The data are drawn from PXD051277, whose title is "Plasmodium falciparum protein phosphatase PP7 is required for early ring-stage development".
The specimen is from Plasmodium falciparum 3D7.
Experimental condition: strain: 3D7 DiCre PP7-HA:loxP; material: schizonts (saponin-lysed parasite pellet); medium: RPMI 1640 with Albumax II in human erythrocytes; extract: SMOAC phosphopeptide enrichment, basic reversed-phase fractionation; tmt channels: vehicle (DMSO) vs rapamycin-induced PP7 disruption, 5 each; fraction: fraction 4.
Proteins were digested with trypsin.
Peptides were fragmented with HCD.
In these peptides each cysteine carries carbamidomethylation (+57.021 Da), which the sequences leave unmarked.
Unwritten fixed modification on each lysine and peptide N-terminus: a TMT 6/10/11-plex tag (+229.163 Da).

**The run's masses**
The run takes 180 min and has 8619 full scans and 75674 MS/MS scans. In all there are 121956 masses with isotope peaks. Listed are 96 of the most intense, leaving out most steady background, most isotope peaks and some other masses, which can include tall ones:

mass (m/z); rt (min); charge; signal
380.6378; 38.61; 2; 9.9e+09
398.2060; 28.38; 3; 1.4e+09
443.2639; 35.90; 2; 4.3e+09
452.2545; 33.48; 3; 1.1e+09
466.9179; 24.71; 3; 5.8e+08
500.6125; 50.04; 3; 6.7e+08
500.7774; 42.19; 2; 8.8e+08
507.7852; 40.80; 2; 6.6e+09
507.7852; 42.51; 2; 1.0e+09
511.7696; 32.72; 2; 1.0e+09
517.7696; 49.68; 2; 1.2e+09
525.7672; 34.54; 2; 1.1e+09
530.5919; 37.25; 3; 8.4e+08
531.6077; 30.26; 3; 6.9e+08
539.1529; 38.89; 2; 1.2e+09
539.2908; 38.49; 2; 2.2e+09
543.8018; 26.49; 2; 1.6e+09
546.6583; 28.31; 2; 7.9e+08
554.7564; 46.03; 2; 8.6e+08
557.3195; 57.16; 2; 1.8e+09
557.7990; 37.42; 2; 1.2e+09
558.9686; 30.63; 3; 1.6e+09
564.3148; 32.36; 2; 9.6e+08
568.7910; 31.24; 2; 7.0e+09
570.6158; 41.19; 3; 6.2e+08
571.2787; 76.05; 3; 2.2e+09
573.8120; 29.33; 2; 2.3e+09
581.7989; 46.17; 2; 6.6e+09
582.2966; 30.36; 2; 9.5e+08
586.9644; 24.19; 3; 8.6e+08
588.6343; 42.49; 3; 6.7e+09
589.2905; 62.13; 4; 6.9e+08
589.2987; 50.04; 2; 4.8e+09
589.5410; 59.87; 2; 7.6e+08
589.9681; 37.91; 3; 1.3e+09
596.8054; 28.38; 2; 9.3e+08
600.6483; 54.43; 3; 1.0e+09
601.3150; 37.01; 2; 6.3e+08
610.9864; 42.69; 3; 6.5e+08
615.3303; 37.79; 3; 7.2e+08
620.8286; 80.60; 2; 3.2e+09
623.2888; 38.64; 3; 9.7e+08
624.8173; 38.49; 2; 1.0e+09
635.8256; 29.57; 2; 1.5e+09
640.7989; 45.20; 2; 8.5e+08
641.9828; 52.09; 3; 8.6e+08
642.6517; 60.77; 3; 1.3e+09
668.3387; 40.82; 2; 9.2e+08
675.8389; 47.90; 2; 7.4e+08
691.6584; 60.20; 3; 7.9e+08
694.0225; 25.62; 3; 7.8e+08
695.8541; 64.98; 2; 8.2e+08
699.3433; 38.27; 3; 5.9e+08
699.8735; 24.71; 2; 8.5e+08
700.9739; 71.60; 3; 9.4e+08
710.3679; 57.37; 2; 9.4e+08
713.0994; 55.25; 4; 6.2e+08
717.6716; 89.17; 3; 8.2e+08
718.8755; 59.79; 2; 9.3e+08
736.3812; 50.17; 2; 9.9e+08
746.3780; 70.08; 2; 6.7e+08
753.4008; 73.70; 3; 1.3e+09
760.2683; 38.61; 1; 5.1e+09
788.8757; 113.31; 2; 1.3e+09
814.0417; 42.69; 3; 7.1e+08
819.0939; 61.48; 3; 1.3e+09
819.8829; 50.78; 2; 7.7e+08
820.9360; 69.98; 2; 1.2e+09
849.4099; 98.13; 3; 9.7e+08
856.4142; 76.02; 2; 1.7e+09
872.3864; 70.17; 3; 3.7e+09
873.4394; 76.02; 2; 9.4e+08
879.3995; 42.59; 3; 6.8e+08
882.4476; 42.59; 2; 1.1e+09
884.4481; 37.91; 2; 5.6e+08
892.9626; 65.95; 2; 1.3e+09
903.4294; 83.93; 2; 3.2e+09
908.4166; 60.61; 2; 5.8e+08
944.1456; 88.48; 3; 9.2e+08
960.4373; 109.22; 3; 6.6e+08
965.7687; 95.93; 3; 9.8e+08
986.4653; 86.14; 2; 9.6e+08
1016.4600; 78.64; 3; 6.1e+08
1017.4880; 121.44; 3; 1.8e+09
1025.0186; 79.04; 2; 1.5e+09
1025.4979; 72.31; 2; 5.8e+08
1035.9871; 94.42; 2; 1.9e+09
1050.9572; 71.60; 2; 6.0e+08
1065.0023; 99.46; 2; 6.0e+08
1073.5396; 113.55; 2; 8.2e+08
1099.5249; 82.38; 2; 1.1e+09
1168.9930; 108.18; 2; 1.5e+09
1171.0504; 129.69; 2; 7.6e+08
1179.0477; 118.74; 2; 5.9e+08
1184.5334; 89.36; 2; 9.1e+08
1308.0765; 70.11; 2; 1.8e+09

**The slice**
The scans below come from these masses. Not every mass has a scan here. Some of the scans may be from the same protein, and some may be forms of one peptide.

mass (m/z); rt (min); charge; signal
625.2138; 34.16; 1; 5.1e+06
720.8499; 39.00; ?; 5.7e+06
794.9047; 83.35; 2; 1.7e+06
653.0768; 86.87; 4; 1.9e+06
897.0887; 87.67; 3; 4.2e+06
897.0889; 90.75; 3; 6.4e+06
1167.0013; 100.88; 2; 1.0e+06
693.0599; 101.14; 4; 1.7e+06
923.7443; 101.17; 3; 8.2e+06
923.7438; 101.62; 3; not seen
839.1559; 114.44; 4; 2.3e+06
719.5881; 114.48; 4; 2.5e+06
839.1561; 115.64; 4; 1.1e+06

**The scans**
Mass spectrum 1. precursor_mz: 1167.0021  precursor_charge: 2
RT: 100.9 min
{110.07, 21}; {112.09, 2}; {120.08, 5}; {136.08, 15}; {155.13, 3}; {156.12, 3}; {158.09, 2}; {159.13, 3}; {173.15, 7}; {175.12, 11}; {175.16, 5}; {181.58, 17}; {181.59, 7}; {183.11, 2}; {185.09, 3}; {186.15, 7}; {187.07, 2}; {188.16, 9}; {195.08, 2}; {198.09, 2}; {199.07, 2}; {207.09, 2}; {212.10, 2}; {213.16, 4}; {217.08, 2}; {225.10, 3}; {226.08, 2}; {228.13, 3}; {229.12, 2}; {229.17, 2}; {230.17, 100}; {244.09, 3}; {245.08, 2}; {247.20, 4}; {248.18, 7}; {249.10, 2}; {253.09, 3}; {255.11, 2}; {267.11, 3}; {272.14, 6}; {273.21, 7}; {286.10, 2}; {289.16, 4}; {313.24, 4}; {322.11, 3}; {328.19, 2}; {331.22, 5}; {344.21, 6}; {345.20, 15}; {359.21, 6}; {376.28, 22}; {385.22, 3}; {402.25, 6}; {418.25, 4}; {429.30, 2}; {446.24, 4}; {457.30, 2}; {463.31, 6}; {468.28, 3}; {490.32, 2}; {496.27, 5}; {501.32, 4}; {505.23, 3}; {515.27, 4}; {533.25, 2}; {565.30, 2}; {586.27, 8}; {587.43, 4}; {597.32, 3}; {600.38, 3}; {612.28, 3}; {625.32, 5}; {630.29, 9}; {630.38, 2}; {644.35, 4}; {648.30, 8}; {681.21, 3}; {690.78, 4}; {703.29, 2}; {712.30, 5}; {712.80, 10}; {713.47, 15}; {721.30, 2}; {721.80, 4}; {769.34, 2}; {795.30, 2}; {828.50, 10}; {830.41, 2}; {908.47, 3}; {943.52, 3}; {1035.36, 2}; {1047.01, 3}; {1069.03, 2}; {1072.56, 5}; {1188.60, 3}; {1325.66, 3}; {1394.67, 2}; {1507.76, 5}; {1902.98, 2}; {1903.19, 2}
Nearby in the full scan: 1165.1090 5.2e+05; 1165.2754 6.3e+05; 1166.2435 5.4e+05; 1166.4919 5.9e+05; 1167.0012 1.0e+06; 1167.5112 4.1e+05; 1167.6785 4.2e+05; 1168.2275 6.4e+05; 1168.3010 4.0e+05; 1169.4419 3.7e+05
Annotated peaks: {"110.07": "imm(H)", "112.09": "imm(R-NH3)", "158.09": "y1-NH3", "175.12": "y1", "230.17": "cleaved tag", "272.14": "y2-NH3", "289.16": "y2", "328.19": "DLV internal", "345.20": "b1", "385.22": "y3-NH3", "402.25": "y3", "418.25": "a2", "446.24": "b2", "501.32": "y4", "515.27": "b3-H3PO4", "600.38": "y5", "630.29": "b4-H3PO4", "713.47": "y6", "828.50": "y7", "943.52": "y8", "1072.56": "y9"}
ID: DTS(ph)DIS(ph)HDEDDLVVINR at M+1 [98%]
From: t-SNARE coiled-coil homology domain-containing protein (PF3D7_1407200, Q8IM22)

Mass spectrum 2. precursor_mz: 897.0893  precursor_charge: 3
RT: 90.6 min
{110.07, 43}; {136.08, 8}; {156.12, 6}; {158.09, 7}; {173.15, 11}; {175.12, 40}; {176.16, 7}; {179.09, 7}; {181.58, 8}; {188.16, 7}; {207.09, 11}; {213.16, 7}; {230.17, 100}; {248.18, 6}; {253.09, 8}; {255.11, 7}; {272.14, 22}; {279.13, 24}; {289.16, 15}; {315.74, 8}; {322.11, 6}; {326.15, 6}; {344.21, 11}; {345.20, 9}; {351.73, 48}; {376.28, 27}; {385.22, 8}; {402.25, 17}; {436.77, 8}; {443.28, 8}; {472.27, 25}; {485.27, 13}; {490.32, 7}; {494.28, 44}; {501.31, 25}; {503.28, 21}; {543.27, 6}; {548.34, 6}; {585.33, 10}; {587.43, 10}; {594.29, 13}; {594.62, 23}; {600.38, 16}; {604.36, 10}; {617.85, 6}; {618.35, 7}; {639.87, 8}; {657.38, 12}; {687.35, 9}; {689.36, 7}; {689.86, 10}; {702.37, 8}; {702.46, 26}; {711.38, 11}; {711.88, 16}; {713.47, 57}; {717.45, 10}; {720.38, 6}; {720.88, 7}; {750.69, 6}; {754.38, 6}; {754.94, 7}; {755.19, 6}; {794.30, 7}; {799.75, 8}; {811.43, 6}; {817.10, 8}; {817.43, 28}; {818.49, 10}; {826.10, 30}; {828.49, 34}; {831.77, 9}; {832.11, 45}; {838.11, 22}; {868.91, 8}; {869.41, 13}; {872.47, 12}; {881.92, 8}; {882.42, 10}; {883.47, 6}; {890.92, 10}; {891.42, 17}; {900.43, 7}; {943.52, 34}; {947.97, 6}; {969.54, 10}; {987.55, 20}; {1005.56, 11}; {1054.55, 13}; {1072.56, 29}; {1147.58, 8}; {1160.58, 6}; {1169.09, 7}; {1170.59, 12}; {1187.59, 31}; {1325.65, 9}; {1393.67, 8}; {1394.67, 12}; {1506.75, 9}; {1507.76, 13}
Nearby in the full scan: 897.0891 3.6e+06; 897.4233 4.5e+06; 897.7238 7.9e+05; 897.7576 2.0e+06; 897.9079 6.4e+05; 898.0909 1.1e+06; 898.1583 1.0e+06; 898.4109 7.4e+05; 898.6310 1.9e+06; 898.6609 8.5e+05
Annotated peaks: {"110.07": "imm(H)", "158.09": "y1-NH3", "175.12": "y1", "213.16": "LV internal", "230.17": "cleaved tag", "253.09": "HD internal", "272.14": "y2-NH3", "289.16": "y2", "351.73": "b2++", "385.22": "y3-NH3", "402.25": "y3", "436.77": "b4-H3PO4++", "472.27": "y8++", "494.28": "b5-H3PO4++", "501.31": "y4", "543.27": "b5++", "587.43": "b1", "600.38": "y5", "702.46": "b2", "713.47": "y6", "828.49": "y7", "883.47": "b3", "943.52": "y8", "987.55": "b5-H3PO4", "1054.55": "y9-H2O", "1072.56": "y9", "1187.59": "y10", "1393.67": "y12-H3PO4", "1394.67": "y12-H3PO4 isotope", "1506.75": "y13-H3PO4", "1507.76": "y13-H3PO4 isotope"}
ID: KDT(ph)SDIS(ph)HDEDDLVVINR [55%]; else KDTS(ph)DIS(ph)HDEDDLVVINR [40%]
From: t-SNARE coiled-coil homology domain-containing protein (PF3D7_1407200, Q8IM22)

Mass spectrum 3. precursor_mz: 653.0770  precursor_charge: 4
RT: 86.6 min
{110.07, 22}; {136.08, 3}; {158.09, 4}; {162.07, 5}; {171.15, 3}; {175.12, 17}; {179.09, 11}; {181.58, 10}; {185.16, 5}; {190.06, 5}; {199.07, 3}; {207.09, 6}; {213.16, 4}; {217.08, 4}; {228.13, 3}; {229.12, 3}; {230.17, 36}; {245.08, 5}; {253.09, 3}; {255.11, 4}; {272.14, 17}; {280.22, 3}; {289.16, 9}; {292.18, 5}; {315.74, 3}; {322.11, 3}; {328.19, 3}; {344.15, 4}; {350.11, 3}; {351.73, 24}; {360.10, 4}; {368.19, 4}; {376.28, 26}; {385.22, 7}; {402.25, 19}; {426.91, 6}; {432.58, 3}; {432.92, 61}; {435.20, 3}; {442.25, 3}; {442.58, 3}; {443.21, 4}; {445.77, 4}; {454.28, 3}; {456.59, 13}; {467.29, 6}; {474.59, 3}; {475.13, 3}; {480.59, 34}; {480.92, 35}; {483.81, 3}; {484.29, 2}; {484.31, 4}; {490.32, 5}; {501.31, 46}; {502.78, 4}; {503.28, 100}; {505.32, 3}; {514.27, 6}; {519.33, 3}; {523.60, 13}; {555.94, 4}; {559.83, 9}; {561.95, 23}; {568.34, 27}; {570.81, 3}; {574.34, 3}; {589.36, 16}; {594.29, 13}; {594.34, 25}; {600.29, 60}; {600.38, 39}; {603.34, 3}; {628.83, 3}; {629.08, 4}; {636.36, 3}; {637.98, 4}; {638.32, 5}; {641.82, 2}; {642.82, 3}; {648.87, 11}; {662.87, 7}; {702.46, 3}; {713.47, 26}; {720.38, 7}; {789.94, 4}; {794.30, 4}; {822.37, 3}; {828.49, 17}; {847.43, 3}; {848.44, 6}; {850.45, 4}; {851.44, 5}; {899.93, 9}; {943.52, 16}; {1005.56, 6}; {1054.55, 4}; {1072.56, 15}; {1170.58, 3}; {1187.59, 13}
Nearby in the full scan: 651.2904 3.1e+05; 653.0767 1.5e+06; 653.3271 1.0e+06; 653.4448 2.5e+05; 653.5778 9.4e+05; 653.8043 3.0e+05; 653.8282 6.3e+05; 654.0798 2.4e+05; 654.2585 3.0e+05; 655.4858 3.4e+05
Annotated peaks: {"110.07": "imm(H)", "158.09": "y1-NH3", "175.12": "y1", "185.16": "LV-CO internal", "199.07": "DT-H2O internal", "213.16": "LV internal", "217.08": "DT internal", "228.13": "IN internal", "229.12": "DI internal", "230.17": "cleaved tag", "245.08": "DE internal", "253.09": "HD internal", "272.14": "y2-NH3", "289.16": "y2", "328.19": "DLV internal", "344.15": "DDL internal", "351.73": "b2++", "360.10": "DED internal", "385.22": "y3-NH3", "402.25": "y3", "443.21": "DDLV internal", "445.77": "b4++", "475.13": "DEDD internal", "484.29": "y4-NH3", "501.31": "y4", "503.28": "b5++", "559.83": "b6++", "594.34": "b7-H3PO4++", "600.38": "y5", "662.87": "b8-H3PO4++", "702.46": "b2", "713.47": "y6", "720.38": "b9-H3PO4++", "828.49": "y7", "899.93": "b12-H3PO4++", "943.52": "y8", "1005.56": "b5", "1054.55": "y9-H2O", "1072.56": "y9", "1170.58": "y10-NH3", "1187.59": "y10"}
ID: KDTSDIS(ph)HDEDDLVVINR [99%]
From: t-SNARE coiled-coil homology domain-containing protein (PF3D7_1407200, Q8IM22)

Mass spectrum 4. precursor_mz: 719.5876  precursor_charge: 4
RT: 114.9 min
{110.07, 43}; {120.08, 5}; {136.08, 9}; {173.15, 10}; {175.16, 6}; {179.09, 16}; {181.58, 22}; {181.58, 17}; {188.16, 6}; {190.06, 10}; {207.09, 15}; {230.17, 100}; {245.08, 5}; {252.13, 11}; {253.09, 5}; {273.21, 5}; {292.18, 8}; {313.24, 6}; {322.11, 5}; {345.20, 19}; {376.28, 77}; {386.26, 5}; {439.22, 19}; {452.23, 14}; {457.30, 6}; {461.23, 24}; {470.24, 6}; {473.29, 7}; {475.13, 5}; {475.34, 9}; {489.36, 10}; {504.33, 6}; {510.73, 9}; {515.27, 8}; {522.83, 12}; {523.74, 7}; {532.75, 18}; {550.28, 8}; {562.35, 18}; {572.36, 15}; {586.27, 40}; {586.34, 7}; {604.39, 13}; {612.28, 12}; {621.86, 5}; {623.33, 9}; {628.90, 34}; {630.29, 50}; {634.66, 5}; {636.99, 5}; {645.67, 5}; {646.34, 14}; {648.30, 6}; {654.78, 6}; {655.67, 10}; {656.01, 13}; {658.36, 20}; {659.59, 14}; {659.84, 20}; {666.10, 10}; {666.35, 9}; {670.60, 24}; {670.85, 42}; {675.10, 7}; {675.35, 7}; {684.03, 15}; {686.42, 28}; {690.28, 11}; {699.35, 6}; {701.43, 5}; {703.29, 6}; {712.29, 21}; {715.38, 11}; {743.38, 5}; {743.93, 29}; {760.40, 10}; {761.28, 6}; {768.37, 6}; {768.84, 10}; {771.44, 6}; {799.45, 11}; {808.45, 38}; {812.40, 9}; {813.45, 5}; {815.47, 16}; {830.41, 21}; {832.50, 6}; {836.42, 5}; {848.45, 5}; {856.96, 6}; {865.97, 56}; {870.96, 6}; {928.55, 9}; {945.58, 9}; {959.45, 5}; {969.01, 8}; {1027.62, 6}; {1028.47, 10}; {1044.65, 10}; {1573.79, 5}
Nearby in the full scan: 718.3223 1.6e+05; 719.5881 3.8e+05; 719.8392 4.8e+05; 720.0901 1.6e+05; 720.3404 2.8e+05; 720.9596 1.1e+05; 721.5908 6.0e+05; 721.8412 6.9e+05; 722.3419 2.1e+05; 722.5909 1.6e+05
Annotated peaks: {"110.07": "imm(H)", "230.17": "cleaved tag", "345.20": "b1", "376.28": "y1", "473.29": "y5++", "475.13": "DEDD internal", "515.27": "b3-H3PO4", "522.83": "y6++", "562.35": "y2", "572.36": "y7++", "623.33": "y13+++", "628.90": "y8++", "630.29": "b4-H3PO4", "686.42": "y9++", "701.43": "y3-NH3", "743.38": "b5-H3PO4", "743.93": "y10++", "761.28": "b11-H3PO4++", "799.45": "y11-H2O++", "808.45": "y11++", "815.47": "y4-NH3", "832.50": "y4", "856.96": "y12-H2O++", "865.97": "y12++", "928.55": "y5-NH3", "945.58": "y5", "969.01": "y14-H3PO4++", "1027.62": "y6-NH3", "1044.65": "y6"}
ID: DTS(ph)DIS(ph)HDEDDLVVINRWK [75%]; else DT(ph)SDIS(ph)HDEDDLVVINRWK [25%]
From: t-SNARE coiled-coil homology domain-containing protein (PF3D7_1407200, Q8IM22)

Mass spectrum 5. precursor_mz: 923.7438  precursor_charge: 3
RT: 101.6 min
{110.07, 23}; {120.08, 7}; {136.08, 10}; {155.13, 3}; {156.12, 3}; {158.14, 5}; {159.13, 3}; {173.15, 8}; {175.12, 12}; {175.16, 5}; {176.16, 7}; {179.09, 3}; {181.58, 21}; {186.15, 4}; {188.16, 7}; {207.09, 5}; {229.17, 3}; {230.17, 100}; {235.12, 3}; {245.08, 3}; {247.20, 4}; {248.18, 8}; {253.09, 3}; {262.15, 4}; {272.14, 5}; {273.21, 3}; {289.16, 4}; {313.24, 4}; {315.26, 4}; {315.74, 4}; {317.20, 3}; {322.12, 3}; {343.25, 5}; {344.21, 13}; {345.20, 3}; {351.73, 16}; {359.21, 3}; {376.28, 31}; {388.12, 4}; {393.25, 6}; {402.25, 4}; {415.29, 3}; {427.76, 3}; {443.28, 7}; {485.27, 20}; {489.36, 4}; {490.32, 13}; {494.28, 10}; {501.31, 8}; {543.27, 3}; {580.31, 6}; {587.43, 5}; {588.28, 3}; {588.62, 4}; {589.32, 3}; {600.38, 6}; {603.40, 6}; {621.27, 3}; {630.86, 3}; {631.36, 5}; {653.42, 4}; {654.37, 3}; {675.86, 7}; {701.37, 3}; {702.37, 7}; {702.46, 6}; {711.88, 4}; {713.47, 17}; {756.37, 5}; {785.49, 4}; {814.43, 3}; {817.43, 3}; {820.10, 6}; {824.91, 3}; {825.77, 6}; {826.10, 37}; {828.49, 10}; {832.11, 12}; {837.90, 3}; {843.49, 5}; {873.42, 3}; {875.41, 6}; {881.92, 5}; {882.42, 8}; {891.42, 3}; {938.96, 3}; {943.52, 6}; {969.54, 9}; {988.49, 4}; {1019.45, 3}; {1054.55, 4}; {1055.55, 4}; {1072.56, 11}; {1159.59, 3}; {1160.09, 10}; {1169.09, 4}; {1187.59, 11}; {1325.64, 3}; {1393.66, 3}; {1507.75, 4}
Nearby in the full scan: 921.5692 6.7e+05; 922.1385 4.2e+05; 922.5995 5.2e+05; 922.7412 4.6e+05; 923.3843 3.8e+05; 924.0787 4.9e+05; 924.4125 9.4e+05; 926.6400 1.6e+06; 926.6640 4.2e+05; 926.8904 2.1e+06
Relative to scan 3, this peptide measures about 159.93 Da heavier. Shared peaks include that scan's y3, y4, y5, y6, y7, y8, y9 and y10.
Annotated peaks: {"110.07": "imm(H)", "175.12": "y1", "230.17": "cleaved tag", "272.14": "y2-NH3", "289.16": "y2", "351.73": "b2++", "393.25": "b3-H3PO4++", "402.25": "y3", "501.31": "y4", "587.43": "b1", "600.38": "y5", "702.46": "b2", "713.47": "y6", "785.49": "b3-H3PO4", "828.49": "y7", "943.52": "y8", "1054.55": "y9-H2O", "1055.55": "y9-H2O isotope", "1072.56": "y9", "1187.59": "y10", "1393.66": "y12-H3PO4"}
ID: KDT(ph)S(ph)DIS(ph)HDEDDLVVINR [65%]
From: t-SNARE coiled-coil homology domain-containing protein (PF3D7_1407200, Q8IM22), if the peptide is right

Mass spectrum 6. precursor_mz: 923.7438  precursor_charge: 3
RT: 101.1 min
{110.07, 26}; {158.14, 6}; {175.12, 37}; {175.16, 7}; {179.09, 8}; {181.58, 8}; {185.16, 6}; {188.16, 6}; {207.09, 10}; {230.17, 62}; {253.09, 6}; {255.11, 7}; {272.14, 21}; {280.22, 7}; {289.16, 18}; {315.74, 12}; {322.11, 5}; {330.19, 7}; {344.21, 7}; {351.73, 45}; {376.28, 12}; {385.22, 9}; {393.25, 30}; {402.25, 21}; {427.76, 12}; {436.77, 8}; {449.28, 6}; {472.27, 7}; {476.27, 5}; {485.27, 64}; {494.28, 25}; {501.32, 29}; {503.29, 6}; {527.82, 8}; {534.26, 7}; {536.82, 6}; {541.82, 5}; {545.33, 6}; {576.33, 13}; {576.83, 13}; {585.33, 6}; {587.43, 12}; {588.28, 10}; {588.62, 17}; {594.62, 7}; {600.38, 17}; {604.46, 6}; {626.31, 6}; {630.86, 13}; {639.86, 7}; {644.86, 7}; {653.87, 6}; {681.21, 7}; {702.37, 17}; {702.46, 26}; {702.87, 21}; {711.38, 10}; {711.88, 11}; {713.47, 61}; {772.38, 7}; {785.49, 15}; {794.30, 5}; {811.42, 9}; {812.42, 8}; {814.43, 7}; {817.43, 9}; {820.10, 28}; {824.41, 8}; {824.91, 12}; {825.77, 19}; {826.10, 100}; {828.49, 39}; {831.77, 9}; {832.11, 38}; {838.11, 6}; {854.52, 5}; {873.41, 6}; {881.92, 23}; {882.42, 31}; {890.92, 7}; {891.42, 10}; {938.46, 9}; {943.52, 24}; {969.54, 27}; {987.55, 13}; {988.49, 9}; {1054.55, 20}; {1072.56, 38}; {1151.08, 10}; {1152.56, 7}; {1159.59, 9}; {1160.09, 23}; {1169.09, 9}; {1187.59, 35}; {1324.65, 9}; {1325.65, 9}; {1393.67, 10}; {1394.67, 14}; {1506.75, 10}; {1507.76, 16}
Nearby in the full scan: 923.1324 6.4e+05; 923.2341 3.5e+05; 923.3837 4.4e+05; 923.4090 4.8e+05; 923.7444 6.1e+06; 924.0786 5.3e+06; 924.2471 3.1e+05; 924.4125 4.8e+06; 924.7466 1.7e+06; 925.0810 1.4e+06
Compared with scan 3, this peptide measures about 159.93 Da heavier. The peaks in common include scan 3's y3, y4, y5, y6, y7, y8, y9 and y10.
Annotated peaks: {"110.07": "imm(H)", "175.12": "y1", "230.17": "cleaved tag", "272.14": "y2-NH3", "289.16": "y2", "351.73": "b2++", "385.22": "y3-NH3", "393.25": "b3-H3PO4++", "402.25": "y3", "472.27": "y8++", "501.32": "y4", "534.26": "b5-H3PO4++", "587.43": "b1", "600.38": "y5", "702.46": "b2", "713.47": "y6", "785.49": "b3-H3PO4", "828.49": "y7", "943.52": "y8", "1054.55": "y9-H2O", "1072.56": "y9", "1187.59": "y10", "1324.65": "y11", "1325.65": "y11 isotope", "1393.67": "y12-H3PO4", "1394.67": "y12-H3PO4 isotope", "1506.75": "y13-H3PO4", "1507.76": "y13-H3PO4 isotope"}
ID: KDT(ph)S(ph)DIS(ph)HDEDDLVVINR [85%]
From: t-SNARE coiled-coil homology domain-containing protein (PF3D7_1407200, Q8IM22)

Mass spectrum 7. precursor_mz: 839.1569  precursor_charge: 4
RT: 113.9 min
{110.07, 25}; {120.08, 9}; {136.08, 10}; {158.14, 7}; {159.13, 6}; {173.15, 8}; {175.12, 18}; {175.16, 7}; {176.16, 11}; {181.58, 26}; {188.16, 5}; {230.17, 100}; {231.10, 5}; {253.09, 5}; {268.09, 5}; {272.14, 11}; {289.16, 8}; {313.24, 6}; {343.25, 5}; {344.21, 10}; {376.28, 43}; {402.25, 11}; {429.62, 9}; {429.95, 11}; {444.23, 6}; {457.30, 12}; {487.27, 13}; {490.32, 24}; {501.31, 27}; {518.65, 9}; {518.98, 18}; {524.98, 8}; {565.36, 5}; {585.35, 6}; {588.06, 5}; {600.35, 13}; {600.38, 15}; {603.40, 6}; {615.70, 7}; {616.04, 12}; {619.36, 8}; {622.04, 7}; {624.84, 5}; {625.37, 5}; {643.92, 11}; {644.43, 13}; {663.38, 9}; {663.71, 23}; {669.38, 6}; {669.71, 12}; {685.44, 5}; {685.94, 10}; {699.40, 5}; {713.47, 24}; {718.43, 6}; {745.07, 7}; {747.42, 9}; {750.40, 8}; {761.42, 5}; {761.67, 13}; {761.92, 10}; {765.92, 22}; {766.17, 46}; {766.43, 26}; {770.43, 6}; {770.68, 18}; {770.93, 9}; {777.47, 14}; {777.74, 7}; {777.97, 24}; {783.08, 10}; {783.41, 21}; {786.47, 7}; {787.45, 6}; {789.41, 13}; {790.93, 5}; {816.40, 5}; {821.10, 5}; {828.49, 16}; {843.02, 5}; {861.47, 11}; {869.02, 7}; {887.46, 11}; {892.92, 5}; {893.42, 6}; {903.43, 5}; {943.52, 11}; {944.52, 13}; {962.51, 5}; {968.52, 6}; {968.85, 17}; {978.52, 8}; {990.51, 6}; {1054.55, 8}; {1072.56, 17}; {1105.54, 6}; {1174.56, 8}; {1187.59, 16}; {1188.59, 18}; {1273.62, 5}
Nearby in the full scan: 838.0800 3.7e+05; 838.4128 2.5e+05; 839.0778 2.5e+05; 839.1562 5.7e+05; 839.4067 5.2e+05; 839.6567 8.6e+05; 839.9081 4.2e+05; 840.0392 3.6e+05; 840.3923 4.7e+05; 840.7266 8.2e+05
Compared with scan 6, this peptide measures about 584.39 Da heavier. Recurring here: scan 6's y3, y4, y5, y6, y7, y8, y9 and y10. Moved by the same mass, divided by the ion's charge: that scan's b2++ to 643.92 (b5++ here).
Annotated peaks: {"110.07": "imm(H)", "175.12": "y1", "230.17": "cleaved tag", "272.14": "y2-NH3", "289.16": "y2", "343.25": "b1", "402.25": "y3", "429.62": "b5+++", "429.95": "b5+++ isotope", "457.30": "b2", "501.31": "y4", "600.38": "y5", "643.92": "b5++", "644.43": "b5++ isotope", "685.44": "b6-H3PO4++", "713.47": "y6", "828.49": "y7", "943.52": "y8", "944.52": "y8 isotope", "1054.55": "y9-H2O", "1072.56": "y9", "1187.59": "y10", "1188.59": "y10 isotope"}
ID: LNKKDT(ph)S(ph)DIS(ph)HDEDDLVVINR [85%]
From: t-SNARE coiled-coil homology domain-containing protein (PF3D7_1407200, Q8IM22)

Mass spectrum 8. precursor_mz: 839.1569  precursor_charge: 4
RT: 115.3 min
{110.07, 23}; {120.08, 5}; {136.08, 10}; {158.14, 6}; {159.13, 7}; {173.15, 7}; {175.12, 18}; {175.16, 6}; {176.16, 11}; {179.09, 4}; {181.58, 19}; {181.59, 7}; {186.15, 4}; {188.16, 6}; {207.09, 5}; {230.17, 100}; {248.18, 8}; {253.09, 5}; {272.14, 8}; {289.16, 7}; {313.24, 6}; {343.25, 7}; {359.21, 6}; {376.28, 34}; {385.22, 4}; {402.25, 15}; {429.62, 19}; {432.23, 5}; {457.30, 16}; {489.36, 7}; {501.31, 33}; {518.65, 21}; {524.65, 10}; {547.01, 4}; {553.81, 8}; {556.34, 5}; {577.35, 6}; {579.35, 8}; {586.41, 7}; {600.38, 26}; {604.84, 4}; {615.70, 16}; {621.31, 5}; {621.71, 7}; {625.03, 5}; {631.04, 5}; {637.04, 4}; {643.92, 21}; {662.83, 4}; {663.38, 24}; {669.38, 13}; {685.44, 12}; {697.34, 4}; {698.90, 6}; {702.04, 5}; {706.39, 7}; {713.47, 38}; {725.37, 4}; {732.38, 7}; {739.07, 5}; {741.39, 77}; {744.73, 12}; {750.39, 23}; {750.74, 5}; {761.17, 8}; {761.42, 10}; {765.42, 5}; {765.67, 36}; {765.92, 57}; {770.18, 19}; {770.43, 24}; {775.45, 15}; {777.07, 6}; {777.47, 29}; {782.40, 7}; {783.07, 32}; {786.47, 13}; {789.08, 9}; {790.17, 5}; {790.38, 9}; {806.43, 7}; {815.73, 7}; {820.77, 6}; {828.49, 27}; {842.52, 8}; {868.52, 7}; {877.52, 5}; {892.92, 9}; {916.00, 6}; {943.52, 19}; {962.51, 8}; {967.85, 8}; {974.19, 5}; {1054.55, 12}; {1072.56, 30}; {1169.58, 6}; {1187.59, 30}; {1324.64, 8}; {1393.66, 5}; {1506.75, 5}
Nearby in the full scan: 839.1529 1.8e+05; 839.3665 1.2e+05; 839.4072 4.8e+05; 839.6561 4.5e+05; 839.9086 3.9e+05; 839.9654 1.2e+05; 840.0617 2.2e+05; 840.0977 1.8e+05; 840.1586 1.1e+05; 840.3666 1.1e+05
Same precursor as scan 7. Recurring here: scan 7's y3, y4, y5, y6, y7, y8, y9 and y10.
Annotated peaks: {"110.07": "imm(H)", "175.12": "y1", "230.17": "cleaved tag", "272.14": "y2-NH3", "289.16": "y2", "343.25": "b1", "385.22": "y3-NH3", "402.25": "y3", "429.62": "b5+++", "457.30": "b2", "501.31": "y4", "586.41": "b4++", "600.38": "y5", "643.92": "b5++", "662.83": "y11++", "685.44": "b6-H3PO4++", "697.34": "y12-H3PO4++", "713.47": "y6", "828.49": "y7", "943.52": "y8", "1054.55": "y9-H2O", "1072.56": "y9", "1169.58": "y10-H2O", "1187.59": "y10", "1324.64": "y11", "1393.66": "y12-H3PO4", "1506.75": "y13-H3PO4"}
ID: LNKKDT(ph)S(ph)DIS(ph)HDEDDLVVINR [98%]
From: t-SNARE coiled-coil homology domain-containing protein (PF3D7_1407200, Q8IM22)

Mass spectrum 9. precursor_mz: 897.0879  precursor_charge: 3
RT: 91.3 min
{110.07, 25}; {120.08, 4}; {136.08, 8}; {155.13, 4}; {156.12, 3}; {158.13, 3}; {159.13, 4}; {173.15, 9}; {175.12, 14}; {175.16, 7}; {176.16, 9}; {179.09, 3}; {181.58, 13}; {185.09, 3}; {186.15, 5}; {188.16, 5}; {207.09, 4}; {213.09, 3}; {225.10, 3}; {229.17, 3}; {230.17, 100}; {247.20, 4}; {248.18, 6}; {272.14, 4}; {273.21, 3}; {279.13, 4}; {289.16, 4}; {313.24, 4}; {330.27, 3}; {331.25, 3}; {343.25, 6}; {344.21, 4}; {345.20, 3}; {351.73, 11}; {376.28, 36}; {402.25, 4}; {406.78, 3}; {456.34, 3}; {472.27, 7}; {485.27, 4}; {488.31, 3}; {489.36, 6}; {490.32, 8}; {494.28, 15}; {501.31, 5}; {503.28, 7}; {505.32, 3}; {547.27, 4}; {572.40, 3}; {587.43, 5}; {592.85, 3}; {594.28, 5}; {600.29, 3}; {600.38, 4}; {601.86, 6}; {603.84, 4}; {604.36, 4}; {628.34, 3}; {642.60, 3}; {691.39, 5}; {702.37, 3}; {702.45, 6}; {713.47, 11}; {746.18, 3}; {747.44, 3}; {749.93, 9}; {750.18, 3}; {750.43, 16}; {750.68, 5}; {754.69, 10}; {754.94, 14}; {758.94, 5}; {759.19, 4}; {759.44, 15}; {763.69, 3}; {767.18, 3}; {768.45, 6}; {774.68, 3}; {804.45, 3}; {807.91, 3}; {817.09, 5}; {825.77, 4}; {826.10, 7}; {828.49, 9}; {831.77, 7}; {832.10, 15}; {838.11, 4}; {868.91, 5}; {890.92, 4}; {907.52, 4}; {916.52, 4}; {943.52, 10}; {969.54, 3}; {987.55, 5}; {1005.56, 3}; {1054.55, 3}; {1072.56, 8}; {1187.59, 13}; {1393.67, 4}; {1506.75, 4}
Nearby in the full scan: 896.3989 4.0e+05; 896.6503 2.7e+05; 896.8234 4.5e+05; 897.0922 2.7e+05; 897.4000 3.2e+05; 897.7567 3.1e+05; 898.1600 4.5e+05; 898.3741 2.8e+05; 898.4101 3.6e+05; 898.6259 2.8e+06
Compared with scan 3, the neutral mass is about 79.96 Da heavier. The peaks in common include that scan's y3, y4, y5, y6, y7, y8, y9 and y10.
Annotated peaks: {"110.07": "imm(H)", "175.12": "y1", "230.17": "cleaved tag", "272.14": "y2-NH3", "289.16": "y2", "351.73": "b2++", "402.25": "y3", "472.27": "y8++", "494.28": "b5-H3PO4++", "501.31": "y4", "587.43": "b1", "600.38": "y5", "702.45": "b2", "713.47": "y6", "828.49": "y7", "943.52": "y8", "987.55": "b5-H3PO4", "1054.55": "y9-H2O", "1072.56": "y9", "1187.59": "y10", "1393.67": "y12-H3PO4", "1506.75": "y13-H3PO4"}
ID: KDTS(ph)DIS(ph)HDEDDLVVINR [60%]; else KDT(ph)SDIS(ph)HDEDDLVVINR [40%]
From: t-SNARE coiled-coil homology domain-containing protein (PF3D7_1407200, Q8IM22)

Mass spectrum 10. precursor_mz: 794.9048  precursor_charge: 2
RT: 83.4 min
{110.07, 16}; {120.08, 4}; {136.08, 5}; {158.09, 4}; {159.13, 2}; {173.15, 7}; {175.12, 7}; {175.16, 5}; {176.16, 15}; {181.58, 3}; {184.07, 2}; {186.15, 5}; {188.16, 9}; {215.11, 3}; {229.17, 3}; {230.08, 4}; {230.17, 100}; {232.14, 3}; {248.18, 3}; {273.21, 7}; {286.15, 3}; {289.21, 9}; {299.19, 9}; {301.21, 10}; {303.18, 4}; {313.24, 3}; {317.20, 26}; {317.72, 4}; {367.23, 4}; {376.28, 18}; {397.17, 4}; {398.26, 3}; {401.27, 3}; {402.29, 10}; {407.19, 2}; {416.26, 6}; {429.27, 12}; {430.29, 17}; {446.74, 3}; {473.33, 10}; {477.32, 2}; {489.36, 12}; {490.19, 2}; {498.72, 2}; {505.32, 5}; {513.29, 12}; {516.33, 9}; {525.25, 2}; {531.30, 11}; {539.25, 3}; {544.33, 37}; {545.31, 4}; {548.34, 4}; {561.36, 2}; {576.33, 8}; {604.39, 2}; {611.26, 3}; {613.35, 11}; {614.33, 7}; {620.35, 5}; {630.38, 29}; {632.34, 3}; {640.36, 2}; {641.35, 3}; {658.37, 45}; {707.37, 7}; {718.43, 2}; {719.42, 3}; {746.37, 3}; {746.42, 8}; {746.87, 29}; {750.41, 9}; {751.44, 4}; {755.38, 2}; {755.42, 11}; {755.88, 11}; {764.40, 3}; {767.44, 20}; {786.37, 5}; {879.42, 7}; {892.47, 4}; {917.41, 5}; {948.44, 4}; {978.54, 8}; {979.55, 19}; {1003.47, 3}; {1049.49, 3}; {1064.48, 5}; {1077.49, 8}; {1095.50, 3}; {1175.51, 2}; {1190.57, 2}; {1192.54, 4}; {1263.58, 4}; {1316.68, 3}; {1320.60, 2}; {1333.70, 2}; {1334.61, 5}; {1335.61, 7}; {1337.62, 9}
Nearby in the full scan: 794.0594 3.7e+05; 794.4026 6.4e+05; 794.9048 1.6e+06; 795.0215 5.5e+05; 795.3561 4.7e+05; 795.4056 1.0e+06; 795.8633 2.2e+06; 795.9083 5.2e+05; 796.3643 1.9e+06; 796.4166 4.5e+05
Annotated peaks: {"136.08": "imm(Y)", "230.17": "cleaved tag", "376.28": "y1", "397.17": "b1", "398.26": "b2-H3PO4", "489.36": "y2", "513.29": "b3-H3PO4", "604.39": "y3", "611.26": "b3", "718.43": "y4", "978.54": "y6"}
ID: S(ph)VDPYNDLK [85%]
From: t-SNARE coiled-coil homology domain-containing protein (PF3D7_1407200, Q8IM22)

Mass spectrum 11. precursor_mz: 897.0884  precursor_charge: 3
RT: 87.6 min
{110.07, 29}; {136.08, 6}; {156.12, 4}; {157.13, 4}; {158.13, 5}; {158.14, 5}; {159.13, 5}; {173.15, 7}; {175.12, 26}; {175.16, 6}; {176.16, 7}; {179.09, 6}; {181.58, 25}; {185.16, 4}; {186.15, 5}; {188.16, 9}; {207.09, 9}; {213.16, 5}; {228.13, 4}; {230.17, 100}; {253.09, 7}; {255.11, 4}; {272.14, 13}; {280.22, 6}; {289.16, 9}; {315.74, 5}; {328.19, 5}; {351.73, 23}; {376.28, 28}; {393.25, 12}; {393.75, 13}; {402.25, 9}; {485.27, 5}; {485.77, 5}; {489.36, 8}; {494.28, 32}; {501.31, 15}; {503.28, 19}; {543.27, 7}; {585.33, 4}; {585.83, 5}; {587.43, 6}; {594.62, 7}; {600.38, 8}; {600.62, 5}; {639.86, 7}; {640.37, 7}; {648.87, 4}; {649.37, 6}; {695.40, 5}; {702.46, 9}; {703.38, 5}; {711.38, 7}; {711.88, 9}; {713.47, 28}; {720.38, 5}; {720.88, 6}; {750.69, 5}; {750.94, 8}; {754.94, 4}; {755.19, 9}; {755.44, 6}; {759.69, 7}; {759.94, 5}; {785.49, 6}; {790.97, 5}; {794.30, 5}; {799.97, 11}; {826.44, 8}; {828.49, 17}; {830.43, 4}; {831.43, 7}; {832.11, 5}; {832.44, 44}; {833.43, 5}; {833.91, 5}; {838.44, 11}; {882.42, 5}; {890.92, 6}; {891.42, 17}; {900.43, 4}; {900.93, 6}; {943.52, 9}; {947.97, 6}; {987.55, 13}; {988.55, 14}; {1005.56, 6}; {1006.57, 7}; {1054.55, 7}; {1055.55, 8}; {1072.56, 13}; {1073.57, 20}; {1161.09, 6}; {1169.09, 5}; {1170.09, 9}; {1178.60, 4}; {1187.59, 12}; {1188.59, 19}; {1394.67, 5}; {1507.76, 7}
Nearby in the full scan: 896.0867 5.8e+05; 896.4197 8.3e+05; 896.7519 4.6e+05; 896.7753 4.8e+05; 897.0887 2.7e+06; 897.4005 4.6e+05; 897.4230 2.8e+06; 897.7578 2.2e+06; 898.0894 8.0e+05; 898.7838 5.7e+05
Compared with scan 3, this peptide measures about 79.96 Da heavier. Recurring here: scan 3's y3, y4, y5, y6, y7, y8, y9 and y10. Moved by the same mass, divided by the ion's charge: scan 3's b5++ to 543.27.
Annotated peaks: {"110.07": "imm(H)", "175.12": "y1", "230.17": "cleaved tag", "272.14": "y2-NH3", "289.16": "y2", "328.19": "DLV internal", "351.73": "b2++", "393.25": "b3-H3PO4++", "402.25": "y3", "494.28": "b5-H3PO4++", "501.31": "y4", "543.27": "b5++", "587.43": "b1", "600.38": "y5", "702.46": "b2", "713.47": "y6", "785.49": "b3-H3PO4", "828.49": "y7", "943.52": "y8", "987.55": "b5-H3PO4", "988.55": "b5-H3PO4 isotope", "1054.55": "y9-H2O", "1055.55": "y9-H2O isotope", "1072.56": "y9", "1187.59": "y10"}
ID: KDT(ph)SDIS(ph)HDEDDLVVINR [95%]
From: t-SNARE coiled-coil homology domain-containing protein (PF3D7_1407200, Q8IM22)

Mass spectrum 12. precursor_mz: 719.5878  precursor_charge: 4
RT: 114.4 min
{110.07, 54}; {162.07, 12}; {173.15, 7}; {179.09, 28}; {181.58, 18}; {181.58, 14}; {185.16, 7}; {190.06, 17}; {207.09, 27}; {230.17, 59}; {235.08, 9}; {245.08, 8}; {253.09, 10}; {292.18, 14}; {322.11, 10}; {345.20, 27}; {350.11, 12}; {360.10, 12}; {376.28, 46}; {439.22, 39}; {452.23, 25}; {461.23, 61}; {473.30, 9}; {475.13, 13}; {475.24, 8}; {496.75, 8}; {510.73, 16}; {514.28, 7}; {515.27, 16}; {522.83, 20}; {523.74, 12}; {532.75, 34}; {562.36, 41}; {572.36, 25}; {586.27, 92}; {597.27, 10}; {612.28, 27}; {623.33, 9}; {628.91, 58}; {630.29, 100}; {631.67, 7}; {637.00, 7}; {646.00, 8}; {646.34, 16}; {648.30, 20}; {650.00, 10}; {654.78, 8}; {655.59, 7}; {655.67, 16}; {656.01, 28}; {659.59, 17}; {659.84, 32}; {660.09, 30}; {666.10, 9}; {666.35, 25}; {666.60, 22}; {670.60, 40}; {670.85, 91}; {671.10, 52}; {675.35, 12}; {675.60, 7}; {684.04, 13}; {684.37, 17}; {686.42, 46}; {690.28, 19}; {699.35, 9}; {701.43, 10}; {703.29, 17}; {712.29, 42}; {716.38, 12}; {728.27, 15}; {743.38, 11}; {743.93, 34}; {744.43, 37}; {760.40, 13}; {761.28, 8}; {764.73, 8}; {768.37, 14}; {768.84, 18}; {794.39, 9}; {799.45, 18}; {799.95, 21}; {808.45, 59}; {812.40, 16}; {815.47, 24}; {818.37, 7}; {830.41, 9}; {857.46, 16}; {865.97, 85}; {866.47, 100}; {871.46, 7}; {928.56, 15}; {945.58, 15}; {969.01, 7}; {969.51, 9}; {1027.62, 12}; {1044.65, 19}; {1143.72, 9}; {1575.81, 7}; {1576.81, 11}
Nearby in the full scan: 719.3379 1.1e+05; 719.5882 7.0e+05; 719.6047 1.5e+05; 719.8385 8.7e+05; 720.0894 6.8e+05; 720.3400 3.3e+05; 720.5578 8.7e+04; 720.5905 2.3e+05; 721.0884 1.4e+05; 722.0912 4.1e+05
Annotated peaks: {"110.07": "imm(H)", "230.17": "cleaved tag", "345.20": "b1", "360.10": "DED internal", "376.28": "y1", "473.30": "y5++", "475.13": "DEDD internal", "515.27": "b3-H3PO4", "522.83": "y6++", "562.36": "y2", "572.36": "y7++", "623.33": "y13+++", "628.91": "y8++", "630.29": "b4-H3PO4", "686.42": "y9++", "701.43": "y3-NH3", "728.27": "b4", "743.38": "b5-H3PO4", "743.93": "y10++", "744.43": "y10++ isotope", "761.28": "b11-H3PO4++", "799.45": "y11-H2O++", "799.95": "y11-H2O++ isotope", "808.45": "y11++", "815.47": "y4-NH3", "857.46": "y12-NH3++", "865.97": "y12++", "866.47": "y12++ isotope", "928.56": "y5-NH3", "945.58": "y5", "969.01": "y14-H3PO4++", "969.51": "y14-H3PO4++ isotope", "1027.62": "y6-NH3", "1044.65": "y6", "1143.72": "y7"}
ID: DTS(ph)DIS(ph)HDEDDLVVINRWK [65%]; else DT(ph)SDIS(ph)HDEDDLVVINRWK [35%]
From: t-SNARE coiled-coil homology domain-containing protein (PF3D7_1407200, Q8IM22)

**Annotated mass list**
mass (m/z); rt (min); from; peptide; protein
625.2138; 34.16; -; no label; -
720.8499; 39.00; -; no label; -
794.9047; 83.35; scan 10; S(ph)VDPYNDLK; t-SNARE coiled-coil homology domain-containing protein (Q8IM22)
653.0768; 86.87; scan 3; KDTSDIS(ph)HDEDDLVVINR; t-SNARE coiled-coil homology domain-containing protein (Q8IM22)
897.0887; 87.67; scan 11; KDT(ph)SDIS(ph)HDEDDLVVINR; t-SNARE coiled-coil homology domain-containing protein (Q8IM22)
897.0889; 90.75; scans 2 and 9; KDTS(ph)DIS(ph)HDEDDLVVINR (site uncertain); t-SNARE coiled-coil homology domain-containing protein (Q8IM22)
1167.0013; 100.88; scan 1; DTS(ph)DIS(ph)HDEDDLVVINR at M+1; t-SNARE coiled-coil homology domain-containing protein (Q8IM22)
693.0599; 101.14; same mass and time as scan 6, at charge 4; KDT(ph)S(ph)DIS(ph)HDEDDLVVINR; t-SNARE coiled-coil homology domain-containing protein (Q8IM22)
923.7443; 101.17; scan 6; KDT(ph)S(ph)DIS(ph)HDEDDLVVINR; t-SNARE coiled-coil homology domain-containing protein (Q8IM22)
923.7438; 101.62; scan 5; KDT(ph)S(ph)DIS(ph)HDEDDLVVINR (uncertain); t-SNARE coiled-coil homology domain-containing protein (Q8IM22), if the peptide is right
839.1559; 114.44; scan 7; LNKKDT(ph)S(ph)DIS(ph)HDEDDLVVINR; t-SNARE coiled-coil homology domain-containing protein (Q8IM22)
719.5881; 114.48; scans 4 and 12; DTS(ph)DIS(ph)HDEDDLVVINRWK (site uncertain); t-SNARE coiled-coil homology domain-containing protein (Q8IM22)
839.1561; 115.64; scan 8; LNKKDT(ph)S(ph)DIS(ph)HDEDDLVVINR; t-SNARE coiled-coil homology domain-containing protein (Q8IM22)

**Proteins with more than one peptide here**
- Scans 1, 2, 3, 4, 6, 7, 8, 9, 10, 11 and 12: 5 peptides of t-SNARE coiled-coil homology domain-containing protein (PF3D7_1407200, Q8IM22). These scans cover residues 46-54 and 167-189 of its 289 residues. Scan 5 may belong here too.